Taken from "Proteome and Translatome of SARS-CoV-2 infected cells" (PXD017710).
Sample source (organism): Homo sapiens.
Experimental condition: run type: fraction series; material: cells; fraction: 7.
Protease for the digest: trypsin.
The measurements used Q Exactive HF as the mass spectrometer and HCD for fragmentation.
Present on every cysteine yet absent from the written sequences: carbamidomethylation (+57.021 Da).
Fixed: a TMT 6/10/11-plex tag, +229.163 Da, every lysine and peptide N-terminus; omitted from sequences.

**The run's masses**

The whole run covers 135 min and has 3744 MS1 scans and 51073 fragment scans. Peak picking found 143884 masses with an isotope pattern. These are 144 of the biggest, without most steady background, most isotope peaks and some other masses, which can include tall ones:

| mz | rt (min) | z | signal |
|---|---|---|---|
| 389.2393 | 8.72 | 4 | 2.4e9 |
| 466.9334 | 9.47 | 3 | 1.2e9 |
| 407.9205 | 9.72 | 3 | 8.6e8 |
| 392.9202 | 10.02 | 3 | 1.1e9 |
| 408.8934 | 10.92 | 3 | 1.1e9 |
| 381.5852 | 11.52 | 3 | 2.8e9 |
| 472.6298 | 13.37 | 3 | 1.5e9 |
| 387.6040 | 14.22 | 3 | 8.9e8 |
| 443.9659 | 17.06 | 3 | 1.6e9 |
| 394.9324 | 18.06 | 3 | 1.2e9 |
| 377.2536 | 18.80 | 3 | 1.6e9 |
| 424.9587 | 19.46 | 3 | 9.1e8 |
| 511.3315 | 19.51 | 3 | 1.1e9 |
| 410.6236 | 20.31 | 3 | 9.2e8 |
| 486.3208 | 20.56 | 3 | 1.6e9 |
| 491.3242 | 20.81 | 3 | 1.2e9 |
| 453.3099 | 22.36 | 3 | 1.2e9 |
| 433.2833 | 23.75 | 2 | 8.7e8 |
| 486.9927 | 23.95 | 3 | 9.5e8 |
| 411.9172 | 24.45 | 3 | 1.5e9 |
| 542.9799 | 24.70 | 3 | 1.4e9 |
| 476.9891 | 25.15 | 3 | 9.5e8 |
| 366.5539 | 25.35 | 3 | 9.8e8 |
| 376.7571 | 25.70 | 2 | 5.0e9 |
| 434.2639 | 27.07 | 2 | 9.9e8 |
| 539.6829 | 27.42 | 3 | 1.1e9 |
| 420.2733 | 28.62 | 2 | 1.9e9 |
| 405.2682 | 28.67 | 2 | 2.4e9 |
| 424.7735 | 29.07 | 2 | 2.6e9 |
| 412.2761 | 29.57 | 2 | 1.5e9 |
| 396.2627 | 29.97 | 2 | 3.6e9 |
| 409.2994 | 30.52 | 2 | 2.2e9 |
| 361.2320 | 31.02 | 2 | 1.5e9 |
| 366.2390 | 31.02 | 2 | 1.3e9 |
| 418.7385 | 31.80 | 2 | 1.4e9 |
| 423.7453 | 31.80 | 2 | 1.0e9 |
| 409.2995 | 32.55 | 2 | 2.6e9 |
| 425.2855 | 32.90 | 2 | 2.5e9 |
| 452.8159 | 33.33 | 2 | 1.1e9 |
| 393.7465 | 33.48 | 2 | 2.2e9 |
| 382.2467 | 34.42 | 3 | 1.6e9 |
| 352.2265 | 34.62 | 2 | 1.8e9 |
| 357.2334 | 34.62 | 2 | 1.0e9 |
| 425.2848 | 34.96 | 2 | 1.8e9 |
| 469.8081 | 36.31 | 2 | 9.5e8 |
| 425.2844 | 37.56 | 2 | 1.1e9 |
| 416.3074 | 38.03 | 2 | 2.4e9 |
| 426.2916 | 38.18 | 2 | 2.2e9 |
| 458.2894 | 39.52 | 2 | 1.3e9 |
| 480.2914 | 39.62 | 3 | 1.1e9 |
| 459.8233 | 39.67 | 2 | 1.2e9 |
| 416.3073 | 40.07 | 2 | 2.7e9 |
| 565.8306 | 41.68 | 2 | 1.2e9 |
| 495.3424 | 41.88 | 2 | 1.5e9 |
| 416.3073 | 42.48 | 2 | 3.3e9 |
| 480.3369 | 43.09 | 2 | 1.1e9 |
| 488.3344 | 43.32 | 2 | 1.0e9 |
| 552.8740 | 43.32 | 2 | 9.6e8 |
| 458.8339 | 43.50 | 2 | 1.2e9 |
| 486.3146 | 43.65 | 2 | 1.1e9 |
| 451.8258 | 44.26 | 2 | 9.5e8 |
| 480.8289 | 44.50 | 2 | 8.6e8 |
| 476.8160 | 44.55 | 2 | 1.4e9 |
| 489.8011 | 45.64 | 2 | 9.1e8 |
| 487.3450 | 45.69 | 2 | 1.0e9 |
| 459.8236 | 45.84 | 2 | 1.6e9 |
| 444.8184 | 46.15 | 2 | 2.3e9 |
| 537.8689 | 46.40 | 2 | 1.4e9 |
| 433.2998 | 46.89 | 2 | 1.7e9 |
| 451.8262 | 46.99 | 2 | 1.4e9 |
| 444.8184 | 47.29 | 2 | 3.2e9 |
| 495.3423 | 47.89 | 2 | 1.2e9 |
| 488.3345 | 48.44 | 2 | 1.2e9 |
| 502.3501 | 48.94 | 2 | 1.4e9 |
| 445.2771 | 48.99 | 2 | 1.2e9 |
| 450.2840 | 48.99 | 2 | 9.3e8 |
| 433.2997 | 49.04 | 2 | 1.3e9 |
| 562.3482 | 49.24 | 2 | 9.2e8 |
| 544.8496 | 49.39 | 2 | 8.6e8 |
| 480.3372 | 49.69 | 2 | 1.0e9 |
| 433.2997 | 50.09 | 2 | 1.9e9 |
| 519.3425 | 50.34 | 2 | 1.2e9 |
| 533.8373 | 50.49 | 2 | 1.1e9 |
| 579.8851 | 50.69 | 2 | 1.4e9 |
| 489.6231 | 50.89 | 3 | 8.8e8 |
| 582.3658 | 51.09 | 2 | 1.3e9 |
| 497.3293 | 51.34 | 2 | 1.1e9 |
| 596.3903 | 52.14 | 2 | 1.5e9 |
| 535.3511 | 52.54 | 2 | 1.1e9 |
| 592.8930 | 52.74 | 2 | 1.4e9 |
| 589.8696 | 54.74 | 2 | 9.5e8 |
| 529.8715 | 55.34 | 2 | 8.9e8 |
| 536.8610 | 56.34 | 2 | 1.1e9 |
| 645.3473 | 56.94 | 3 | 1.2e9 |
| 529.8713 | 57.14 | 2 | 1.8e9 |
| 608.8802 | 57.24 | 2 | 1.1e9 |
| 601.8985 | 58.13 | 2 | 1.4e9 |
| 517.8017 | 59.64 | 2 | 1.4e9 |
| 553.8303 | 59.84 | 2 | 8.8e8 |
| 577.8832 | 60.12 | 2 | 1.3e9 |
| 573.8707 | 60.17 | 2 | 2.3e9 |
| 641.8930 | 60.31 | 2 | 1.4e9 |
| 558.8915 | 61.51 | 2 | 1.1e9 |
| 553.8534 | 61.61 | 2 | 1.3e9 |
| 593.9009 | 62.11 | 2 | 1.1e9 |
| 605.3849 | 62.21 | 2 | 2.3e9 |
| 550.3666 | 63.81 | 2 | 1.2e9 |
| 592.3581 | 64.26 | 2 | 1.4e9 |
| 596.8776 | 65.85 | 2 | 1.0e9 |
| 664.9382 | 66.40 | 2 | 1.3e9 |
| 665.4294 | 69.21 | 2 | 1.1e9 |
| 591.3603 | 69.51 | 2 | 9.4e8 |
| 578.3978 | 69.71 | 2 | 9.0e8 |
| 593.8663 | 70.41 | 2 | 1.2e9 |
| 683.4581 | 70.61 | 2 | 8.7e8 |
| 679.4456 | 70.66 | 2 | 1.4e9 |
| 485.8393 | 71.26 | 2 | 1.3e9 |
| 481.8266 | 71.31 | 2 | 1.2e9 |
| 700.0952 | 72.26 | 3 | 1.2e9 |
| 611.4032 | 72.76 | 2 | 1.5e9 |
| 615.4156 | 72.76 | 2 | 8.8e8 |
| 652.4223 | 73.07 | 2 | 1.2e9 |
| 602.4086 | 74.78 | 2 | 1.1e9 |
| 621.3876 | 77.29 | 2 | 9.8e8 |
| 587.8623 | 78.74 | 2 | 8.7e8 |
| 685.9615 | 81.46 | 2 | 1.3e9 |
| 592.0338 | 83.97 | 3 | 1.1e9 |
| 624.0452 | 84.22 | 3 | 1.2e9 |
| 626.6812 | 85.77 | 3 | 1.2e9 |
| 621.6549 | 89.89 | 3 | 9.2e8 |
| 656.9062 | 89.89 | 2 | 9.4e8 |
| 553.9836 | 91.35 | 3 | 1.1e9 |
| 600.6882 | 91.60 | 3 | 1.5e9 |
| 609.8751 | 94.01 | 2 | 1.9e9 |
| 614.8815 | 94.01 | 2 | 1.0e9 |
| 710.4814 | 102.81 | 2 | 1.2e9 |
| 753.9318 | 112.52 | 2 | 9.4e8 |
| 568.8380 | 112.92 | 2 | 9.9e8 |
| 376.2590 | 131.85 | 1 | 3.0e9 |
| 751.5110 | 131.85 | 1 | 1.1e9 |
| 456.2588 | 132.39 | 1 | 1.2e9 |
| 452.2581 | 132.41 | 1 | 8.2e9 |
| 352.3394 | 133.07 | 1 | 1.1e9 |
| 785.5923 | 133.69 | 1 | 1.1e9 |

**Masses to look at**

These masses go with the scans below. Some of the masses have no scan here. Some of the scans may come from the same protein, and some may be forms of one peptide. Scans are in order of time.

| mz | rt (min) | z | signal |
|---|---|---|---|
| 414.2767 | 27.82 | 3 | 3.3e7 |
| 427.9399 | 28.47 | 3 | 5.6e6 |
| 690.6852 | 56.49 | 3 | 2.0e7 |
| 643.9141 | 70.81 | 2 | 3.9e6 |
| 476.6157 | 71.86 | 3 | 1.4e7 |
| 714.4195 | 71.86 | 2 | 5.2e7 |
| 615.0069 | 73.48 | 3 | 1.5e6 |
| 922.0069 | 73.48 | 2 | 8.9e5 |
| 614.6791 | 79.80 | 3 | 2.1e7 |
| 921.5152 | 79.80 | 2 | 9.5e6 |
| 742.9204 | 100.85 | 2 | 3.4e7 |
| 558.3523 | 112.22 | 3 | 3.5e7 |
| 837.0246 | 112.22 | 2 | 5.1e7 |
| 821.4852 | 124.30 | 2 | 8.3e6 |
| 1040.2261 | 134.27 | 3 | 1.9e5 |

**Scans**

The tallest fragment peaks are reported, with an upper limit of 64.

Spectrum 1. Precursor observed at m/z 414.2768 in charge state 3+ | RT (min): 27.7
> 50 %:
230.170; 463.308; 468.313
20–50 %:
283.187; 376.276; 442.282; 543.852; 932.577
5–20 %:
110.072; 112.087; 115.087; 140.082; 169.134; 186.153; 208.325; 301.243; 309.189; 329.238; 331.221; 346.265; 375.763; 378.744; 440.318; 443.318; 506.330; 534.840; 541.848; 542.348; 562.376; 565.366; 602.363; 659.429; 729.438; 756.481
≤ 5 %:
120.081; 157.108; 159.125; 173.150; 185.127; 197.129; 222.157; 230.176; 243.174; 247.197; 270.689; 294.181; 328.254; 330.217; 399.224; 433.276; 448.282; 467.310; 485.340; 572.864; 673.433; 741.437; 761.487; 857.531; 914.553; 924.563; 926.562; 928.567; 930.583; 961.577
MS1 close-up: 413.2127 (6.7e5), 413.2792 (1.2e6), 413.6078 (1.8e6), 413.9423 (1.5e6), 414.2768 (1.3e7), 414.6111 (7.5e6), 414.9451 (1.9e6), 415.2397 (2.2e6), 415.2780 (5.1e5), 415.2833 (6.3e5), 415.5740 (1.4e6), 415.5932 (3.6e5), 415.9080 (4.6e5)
Marked peaks: y1+ +K = 376.276, y2+ +S = 463.308, y3+ +V = 562.376, y4+ +P = 659.429, y4++ = 330.217, y5+ +P = 756.481, y5++ = 378.744, b1+ +V = 329.238, b2+ +R = 485.340, b2++ = 243.174, b6++ = 433.276, y6-NH3++ = 448.282, b2-NH3+ = 468.313, b3-NH3+ = 565.366, b3-NH3++ = 283.187, b4-H2O++ = 331.221, b5-NH3+ = 761.487, a1+ = 301.243, int(PV-CO) = 169.134, int(PV) = 197.129, int(PPV) = 294.181, imm. R-NH3 = 112.087, intact tag = 230.170
Leading candidate: VRPPVSK (99%)

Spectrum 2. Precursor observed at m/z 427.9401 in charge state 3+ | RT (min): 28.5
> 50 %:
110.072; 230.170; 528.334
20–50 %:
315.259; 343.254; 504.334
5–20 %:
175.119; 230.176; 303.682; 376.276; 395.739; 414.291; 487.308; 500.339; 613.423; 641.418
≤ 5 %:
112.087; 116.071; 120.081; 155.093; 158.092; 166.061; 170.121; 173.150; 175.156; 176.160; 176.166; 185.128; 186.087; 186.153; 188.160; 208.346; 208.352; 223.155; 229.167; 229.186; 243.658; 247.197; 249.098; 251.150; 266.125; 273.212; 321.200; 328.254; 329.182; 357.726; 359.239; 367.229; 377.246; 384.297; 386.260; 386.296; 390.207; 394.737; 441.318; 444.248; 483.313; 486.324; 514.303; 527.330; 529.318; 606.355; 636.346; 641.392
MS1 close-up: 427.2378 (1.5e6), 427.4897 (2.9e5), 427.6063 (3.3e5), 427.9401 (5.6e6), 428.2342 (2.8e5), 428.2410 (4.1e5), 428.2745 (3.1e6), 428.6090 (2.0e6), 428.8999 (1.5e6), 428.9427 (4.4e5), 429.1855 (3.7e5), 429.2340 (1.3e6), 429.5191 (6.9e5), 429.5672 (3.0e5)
Marked peaks: y1+ +K = 376.276, y2+ +Q = 504.334, y3+ +H = 641.392, y3++ = 321.200, b1+ +L = 343.254, b2+ +A = 414.291, b3+ +N = 528.334, b4+ +L = 641.418, y2-H2O+ = 486.324, y2-NH3+ = 487.308, a1+ = 315.259, a2+ = 386.296, a3+ = 500.339, a4+ = 613.423, int(AN-CO) = 158.092, int(AN) = 186.087, int(LH-CO) = 223.155, int(LH) = 251.150, int(HQ) = 266.125, imm. H = 110.072, intact tag = 230.170
Leading candidate: LANLHQK (99%)

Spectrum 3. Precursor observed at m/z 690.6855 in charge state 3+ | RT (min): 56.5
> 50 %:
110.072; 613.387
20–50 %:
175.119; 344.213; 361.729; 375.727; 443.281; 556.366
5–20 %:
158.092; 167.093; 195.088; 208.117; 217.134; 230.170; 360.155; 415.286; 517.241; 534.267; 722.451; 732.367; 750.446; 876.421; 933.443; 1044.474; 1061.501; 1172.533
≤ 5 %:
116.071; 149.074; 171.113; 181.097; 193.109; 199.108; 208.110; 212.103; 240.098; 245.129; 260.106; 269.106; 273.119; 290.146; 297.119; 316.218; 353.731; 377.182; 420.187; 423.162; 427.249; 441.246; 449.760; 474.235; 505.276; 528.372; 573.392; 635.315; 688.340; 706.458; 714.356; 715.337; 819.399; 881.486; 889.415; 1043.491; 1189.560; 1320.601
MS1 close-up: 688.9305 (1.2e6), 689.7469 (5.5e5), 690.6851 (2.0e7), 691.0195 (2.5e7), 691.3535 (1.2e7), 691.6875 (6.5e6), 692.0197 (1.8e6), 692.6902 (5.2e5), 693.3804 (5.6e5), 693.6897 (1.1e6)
Marked peaks: y1+ +R = 175.119, y2+ +D = 290.146, y4+ +PF = 534.267, y5+ +T = 635.315, y6+ +P = 732.367, y7+ +S = 819.399, y8+ +G = 876.421, y9+ +G = 933.443, y10+ +Q = 1061.501, y11+ +Q = 1189.560, y12+ +M = 1320.601, b1+ +N = 344.213, b2+ +V = 443.281, b3+ +L = 556.366, b4+ +G = 613.387, b5+ +H = 750.446, b5++ = 375.727, b6+ +M = 881.486, b6++ = 441.246, b7++ +Q = 505.276, y1-NH3+ = 158.092, y2-NH3+ = 273.119, y3-NH3+ = 420.187, y4-NH3+ = 517.241, y6-H2O+ = 714.356, y6-NH3+ = 715.337, y10-H2O+ = 1043.491, y10-NH3+ = 1044.474, y11-NH3+ = 1172.533, a1+ = 316.218, a2+ = 415.286, a3+ = 528.372, a5+ = 722.451, int(GH-CO) = 167.093, int(LG) = 171.113, int(PT-H2O) = 181.097, int(GH) = 195.088, int(PT) = 199.108, int(PF-CO) = 217.134, int(PF) = 245.129, int(MQ) = 260.106, int(HM) = 269.106, int(PFD) = 360.155, imm. H = 110.072, intact tag = 230.170
Leading candidate: NVLGHMQQGGSPTPFDR (99%)

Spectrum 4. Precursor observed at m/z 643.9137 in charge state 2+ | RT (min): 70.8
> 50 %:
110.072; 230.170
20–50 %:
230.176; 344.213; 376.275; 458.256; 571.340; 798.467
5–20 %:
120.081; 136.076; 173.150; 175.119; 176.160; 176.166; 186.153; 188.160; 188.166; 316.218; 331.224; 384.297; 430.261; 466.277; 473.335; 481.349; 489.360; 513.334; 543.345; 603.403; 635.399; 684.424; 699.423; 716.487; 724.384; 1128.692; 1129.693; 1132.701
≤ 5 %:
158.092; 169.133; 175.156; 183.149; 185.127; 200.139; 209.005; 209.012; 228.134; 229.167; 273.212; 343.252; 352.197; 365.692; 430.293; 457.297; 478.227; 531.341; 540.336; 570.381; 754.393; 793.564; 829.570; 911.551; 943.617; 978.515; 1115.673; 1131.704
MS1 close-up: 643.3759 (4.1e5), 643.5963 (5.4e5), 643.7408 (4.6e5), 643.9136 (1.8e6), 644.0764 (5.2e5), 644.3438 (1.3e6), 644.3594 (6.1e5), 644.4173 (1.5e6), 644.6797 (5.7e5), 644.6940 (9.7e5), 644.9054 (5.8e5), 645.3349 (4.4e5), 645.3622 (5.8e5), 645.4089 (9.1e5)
Marked peaks: y1+ +K = 376.275, y2+ +L = 489.360, y3+ +N = 603.403, y4+ +L = 716.487, y5+ +I = 829.570, y6+ +N = 943.617, b1+ +N = 344.213, b2+ +N = 458.256, b3+ +I = 571.340, b4+ +L = 684.424, b5+ +N = 798.467, b6+ +L = 911.551, a1+ = 316.218, a2+ = 430.261, a3+ = 543.345, prec-NH3++ = 635.399, intact tag = 230.170
Leading candidate: NNILNLK (99%)

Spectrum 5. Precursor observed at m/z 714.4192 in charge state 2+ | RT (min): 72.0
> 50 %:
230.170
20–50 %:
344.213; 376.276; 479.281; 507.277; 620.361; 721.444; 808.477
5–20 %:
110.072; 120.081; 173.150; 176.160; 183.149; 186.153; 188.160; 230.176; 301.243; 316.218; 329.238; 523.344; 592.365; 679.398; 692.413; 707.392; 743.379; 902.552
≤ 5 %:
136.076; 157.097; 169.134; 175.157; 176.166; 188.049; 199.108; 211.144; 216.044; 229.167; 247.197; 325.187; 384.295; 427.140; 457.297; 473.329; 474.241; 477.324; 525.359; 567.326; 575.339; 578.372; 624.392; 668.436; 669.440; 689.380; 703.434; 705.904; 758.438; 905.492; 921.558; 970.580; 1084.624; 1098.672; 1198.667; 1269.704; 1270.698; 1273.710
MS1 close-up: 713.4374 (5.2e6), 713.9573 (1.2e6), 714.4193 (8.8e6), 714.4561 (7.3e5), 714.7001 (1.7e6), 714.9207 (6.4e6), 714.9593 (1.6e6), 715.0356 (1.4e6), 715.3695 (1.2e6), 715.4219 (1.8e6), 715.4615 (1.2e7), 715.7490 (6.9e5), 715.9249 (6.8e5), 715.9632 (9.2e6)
Marked peaks: y1+ +K = 376.276, y2+ +F = 523.344, y3+ +T = 624.392, y4+ +P = 721.444, y5+ +S = 808.477, y6+ +L = 921.558, y7+ +Y = 1084.624, b1+ +N = 344.213, b2+ +Y = 507.277, b3+ +L = 620.361, b4+ +S = 707.392, b6+ +PT = 905.492, y4-H2O+ = 703.434, b4-H2O+ = 689.380, a1+ = 316.218, a2+ = 479.281, a3+ = 592.365, a4+ = 679.398, prec-NH3++ = 705.904, int(PT) = 199.108, imm. F = 120.081, imm. Y = 136.076, intact tag = 230.170
Leading candidate: NYLSPTFK (99%)

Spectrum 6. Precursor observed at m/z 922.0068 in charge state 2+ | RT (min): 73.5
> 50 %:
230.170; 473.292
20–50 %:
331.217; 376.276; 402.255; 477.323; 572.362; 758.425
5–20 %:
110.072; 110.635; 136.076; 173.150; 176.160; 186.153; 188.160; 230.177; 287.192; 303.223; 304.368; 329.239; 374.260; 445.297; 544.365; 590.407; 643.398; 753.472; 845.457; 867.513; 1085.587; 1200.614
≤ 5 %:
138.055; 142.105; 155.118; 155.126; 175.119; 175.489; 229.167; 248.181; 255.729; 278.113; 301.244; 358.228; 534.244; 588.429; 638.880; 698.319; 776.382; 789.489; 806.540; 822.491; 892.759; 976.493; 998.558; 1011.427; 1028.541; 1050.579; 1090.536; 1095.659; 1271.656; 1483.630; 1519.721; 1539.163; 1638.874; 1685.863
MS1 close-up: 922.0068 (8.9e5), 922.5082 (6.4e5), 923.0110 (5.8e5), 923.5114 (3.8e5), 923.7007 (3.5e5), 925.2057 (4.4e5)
Marked peaks: y1+ +K = 376.276, y2+ +T = 477.323, y3+ +L = 590.407, y4+ +Y = 753.472, y5+ +N = 867.513, y6+ +M = 998.558, y7+ +S = 1085.587, y8+ +N(deam) = 1200.614, y9+ +A = 1271.656, b1+ +T = 331.217, b2+ +A = 402.255, b3+ +A = 473.292, b4+ +V = 572.362, b5+ +A = 643.398, b6+ +N(deam) = 758.425, b7+ +S = 845.457, b8+ +M = 976.493, b9+ +N = 1090.536, a1+ = 303.223, a2+ = 374.260, a3+ = 445.297, a4+ = 544.365, int(NY) = 278.113, imm. Y = 136.076, intact tag = 230.170
Leading candidate: TAAVAN(deam)SMNYLTK (99%)

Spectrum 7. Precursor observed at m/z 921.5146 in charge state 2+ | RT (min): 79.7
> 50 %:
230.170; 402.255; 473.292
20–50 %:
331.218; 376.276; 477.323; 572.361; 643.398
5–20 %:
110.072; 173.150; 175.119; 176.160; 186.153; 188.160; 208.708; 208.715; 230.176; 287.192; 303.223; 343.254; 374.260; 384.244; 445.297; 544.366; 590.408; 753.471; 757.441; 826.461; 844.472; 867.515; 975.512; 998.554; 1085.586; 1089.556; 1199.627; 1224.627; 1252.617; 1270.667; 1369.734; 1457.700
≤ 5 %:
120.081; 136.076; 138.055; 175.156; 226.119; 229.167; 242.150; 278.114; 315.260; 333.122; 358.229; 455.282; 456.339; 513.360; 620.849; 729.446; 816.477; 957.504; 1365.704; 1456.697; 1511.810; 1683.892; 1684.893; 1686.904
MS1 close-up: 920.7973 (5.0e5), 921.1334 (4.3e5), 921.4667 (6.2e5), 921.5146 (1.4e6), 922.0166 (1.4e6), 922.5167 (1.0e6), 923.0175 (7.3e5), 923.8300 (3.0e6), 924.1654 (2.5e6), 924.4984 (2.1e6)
Compared with scan 6, the neutral mass is about 0.98 Da lighter. Recurring here: scan 6's b5+, y1+, y2+, y3+, y4+, y5+, y6+ and y7+. Shifted by that mass: that scan's b6+ to 757.441, b7+ to 844.472, b8+ to 975.512, b9+ to 1089.556, y8+ to 1199.627.
Marked peaks: y1+ +K = 376.276, y2+ +T = 477.323, y3+ +L = 590.408, y4+ +Y = 753.471, y5+ +N = 867.515, y6+ +M = 998.554, y7+ +S = 1085.586, y8+ +N = 1199.627, y9+ +A = 1270.667, y10+ +V = 1369.734, y12+ +AA = 1511.810, b1+ +T = 331.218, b2+ +A = 402.255, b3+ +A = 473.292, b4+ +V = 572.361, b5+ +A = 643.398, b6+ +N = 757.441, b7+ +S = 844.472, b8+ +M = 975.512, b9+ +N = 1089.556, b10+ +Y = 1252.617, b11+ +L = 1365.704, b2-H2O+ = 384.244, b3-H2O+ = 455.282, b7-H2O+ = 826.461, b8-H2O+ = 957.504, a1+ = 303.223, a2+ = 374.260, a3+ = 445.297, a4+ = 544.366, a6+ = 729.446, a7+ = 816.477, a10+ = 1224.627, int(AAV) = 242.150, int(NY) = 278.114, int(NSM) = 333.122, imm. Y = 136.076, intact tag = 230.170
Leading candidate: TAAVANSMNYLTK (99%)

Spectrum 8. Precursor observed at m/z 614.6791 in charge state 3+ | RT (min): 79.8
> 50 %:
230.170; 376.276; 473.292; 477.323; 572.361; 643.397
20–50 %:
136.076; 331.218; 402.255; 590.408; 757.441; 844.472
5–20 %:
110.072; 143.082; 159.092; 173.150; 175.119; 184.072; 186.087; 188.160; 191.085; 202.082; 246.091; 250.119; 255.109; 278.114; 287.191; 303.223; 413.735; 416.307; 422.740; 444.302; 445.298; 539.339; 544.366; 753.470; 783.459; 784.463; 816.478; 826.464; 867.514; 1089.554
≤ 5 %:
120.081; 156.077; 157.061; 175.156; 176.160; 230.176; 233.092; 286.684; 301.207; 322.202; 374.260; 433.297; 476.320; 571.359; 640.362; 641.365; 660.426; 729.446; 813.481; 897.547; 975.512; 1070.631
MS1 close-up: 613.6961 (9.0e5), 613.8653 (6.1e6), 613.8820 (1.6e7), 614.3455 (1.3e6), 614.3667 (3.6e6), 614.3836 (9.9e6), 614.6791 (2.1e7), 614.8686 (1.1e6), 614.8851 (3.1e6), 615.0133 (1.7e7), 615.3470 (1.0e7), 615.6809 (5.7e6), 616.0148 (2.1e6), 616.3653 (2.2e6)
The same neutral mass as scan 7, in a different charge state and at about the same time. Recurring here: scan 7's b7+, b8+, b9+, y1+, y2+, y3+, y4+ and y5+.
Marked peaks: y1+ +K = 376.276, y2+ +T = 477.323, y3+ +L = 590.408, y4+ +Y = 753.470, y5+ +N = 867.514, b1+ +T = 331.218, b2+ +A = 402.255, b3+ +A = 473.292, b4+ +V = 572.361, b5+ +A = 643.397, b6+ +N = 757.441, b7+ +S = 844.472, b8+ +M = 975.512, b9+ +N = 1089.554, y3-NH3++ = 287.191, b7-H2O+ = 826.464, a1+ = 303.223, a2+ = 374.260, a3+ = 445.298, a4+ = 544.366, a6+ = 729.446, a7+ = 816.478, int(AA) = 143.082, int(NS-H2O) = 184.072, int(AN) = 186.087, int(NS) = 202.082, int(MN) = 246.091, int(NY-CO) = 250.119, int(NY) = 278.114, imm. Y = 136.076, intact tag = 230.170
Leading candidate: TAAVANSMNYLTK (99%)

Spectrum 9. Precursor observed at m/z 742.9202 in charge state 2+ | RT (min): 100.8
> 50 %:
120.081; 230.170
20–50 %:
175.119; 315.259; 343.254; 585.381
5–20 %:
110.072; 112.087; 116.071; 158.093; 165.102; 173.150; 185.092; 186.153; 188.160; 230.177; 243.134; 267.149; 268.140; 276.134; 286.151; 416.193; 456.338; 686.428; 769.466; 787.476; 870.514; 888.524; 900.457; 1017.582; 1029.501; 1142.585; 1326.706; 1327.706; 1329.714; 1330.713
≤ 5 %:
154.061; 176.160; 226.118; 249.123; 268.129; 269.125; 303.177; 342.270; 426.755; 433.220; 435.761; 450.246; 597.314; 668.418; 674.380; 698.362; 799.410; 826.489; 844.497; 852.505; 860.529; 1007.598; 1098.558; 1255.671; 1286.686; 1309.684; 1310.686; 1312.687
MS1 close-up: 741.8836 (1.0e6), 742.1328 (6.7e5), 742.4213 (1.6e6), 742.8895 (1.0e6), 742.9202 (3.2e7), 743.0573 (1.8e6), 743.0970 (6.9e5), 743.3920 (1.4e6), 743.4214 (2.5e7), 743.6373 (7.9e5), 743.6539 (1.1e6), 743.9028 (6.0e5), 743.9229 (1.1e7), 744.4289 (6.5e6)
Marked peaks: y1+ +R = 175.119, y2+ +Q = 303.177, y3+ +F = 450.246, y4+ +F = 597.314, y5+ +T = 698.362, y6+ +T = 799.410, y7+ +T = 900.457, y8+ +E = 1029.501, y9+ +L = 1142.585, b1+ +I = 343.254, b2+ +L = 456.338, b3+ +E = 585.381, b4+ +T = 686.428, b5+ +T = 787.476, b6+ +T = 888.524, y1-NH3+ = 158.093, y2-NH3+ = 286.151, y3-NH3+ = 433.220, b4-H2O+ = 668.418, b5-H2O+ = 769.466, b6-H2O+ = 870.514, b7-H2O+ = 1017.582, a1+ = 315.259, a6+ = 860.529, int(LE) = 243.134, int(TF) = 249.123, int(FQ) = 276.134, imm. R-NH3 = 112.087, imm. F = 120.081, intact tag = 230.170
Leading candidate: ILETTTFFQR (99%)

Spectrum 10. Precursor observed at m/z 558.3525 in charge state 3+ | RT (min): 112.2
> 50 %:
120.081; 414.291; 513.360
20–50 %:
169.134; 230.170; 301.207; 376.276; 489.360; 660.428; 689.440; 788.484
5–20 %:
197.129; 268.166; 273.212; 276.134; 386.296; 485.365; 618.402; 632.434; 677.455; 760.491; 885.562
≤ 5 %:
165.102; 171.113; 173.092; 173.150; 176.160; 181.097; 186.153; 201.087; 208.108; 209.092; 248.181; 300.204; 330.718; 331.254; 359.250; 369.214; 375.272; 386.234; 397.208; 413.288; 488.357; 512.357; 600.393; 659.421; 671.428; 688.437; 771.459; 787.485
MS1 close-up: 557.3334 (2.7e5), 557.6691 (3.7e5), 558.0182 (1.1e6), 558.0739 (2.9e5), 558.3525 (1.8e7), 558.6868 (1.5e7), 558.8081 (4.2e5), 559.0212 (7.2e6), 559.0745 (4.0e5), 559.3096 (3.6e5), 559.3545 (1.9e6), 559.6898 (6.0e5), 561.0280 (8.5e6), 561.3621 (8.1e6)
Marked peaks: y1+ +K = 376.276, y2+ +L = 489.360, y3+ +E = 618.402, y4+ +A = 689.440, y6+ +PV = 885.562, b1+ +A = 301.207, b2+ +L = 414.291, b3+ +V = 513.360, b4+ +F = 660.428, b5+ +Q = 788.484, y1-NH3+ = 359.250, y3-H2O+ = 600.393, y4-H2O+ = 671.428, b5-NH3+ = 771.459, a1+ = 273.212, a2+ = 386.296, a3+ = 485.365, a4+ = 632.434, a5+ = 760.491, int(PV-CO) = 169.134, int(VA) = 171.113, int(AE-CO) = 173.092, int(PV) = 197.129, int(AE) = 201.087, int(PVA) = 268.166, int(FQ) = 276.134, int(PVAE) = 397.208, imm. F = 120.081, intact tag = 230.170
Leading candidate: ALVFQPVAELK (99%)

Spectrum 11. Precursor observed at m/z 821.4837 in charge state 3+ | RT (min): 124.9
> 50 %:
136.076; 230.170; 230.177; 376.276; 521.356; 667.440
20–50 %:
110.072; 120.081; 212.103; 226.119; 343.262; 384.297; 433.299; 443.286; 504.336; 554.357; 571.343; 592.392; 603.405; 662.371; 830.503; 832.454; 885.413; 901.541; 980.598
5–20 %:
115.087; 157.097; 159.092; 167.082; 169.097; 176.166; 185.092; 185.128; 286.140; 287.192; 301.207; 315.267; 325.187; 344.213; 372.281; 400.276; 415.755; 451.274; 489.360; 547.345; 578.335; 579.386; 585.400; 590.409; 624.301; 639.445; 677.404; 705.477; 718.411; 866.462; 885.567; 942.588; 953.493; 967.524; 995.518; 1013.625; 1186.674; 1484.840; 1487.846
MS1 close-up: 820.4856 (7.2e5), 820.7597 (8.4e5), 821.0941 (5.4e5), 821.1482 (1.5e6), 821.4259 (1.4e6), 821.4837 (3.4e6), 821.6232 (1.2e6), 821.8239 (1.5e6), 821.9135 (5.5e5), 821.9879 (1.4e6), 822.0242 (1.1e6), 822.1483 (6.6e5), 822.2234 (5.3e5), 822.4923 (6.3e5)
Marked peaks: no ion series assigned
Leading candidate: no peptide assigned

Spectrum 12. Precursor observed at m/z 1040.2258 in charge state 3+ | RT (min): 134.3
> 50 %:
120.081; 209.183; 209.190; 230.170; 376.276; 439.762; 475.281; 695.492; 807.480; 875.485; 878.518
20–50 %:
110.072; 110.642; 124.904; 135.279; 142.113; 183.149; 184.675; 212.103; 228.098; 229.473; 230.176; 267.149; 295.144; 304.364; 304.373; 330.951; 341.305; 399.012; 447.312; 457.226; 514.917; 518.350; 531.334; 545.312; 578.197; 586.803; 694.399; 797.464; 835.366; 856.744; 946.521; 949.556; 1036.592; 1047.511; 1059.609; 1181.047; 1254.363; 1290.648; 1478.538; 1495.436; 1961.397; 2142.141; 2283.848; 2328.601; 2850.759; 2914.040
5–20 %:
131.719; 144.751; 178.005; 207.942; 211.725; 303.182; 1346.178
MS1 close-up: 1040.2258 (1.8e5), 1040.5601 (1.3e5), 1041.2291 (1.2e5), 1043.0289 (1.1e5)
Marked peaks: no ion series assigned
Leading candidate: unidentified

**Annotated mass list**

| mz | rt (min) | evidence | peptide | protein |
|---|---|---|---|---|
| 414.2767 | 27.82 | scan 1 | VRPPVSK | PFKM |
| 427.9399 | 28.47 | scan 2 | LANLHQK | EIF2AK4 (or a close relative) |
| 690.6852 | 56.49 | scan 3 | NVLGHMQQGGSPTPFDR | PFKM |
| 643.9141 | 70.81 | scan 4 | NNILNLK | EIF2AK4 |
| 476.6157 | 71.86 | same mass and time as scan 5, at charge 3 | NYLSPTFK | UGGT1 (or a close relative) |
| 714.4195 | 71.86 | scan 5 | NYLSPTFK | UGGT1 (or a close relative) |
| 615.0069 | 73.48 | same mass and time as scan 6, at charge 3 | TAAVAN(deam)SMNYLTK | UGGT1 |
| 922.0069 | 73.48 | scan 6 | TAAVAN(deam)SMNYLTK | UGGT1 |
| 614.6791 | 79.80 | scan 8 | TAAVANSMNYLTK | UGGT1 |
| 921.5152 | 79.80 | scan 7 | TAAVANSMNYLTK | UGGT1 |
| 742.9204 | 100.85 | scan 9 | ILETTTFFQR | UGGT1 |
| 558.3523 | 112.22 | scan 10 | ALVFQPVAELK | PFKM |
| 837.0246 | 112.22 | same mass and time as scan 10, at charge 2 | ALVFQPVAELK | PFKM |
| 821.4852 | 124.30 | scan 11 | not assigned | - |
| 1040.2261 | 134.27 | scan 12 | not assigned | - |

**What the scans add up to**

- Scans 1, 3 and 10: 3 peptides of ATP-dependent 6-phosphofructokinase, muscle type (PFKM, P08237). These scans cover residues 391-397, 657-673 and 717-727 of its 780 residues.
- Scans 2 and 4: 2 peptides of eIF-2-alpha kinase GCN2 (EIF2AK4, Q9P2K8). These scans cover residues 1129-1135 and 1562-1568 of its 1649 residues. 1 of the peptides could also come from a close relative.
- Scans 5, 6, 7, 8 and 9: 3 peptides of UDP-glucose:glycoprotein glucosyltransferase 1 (UGGT1, Q9NYU2). These scans cover residues 659-668, 732-744 and 1293-1300 of its 1555 residues. 1 of the peptides could also come from a close relative.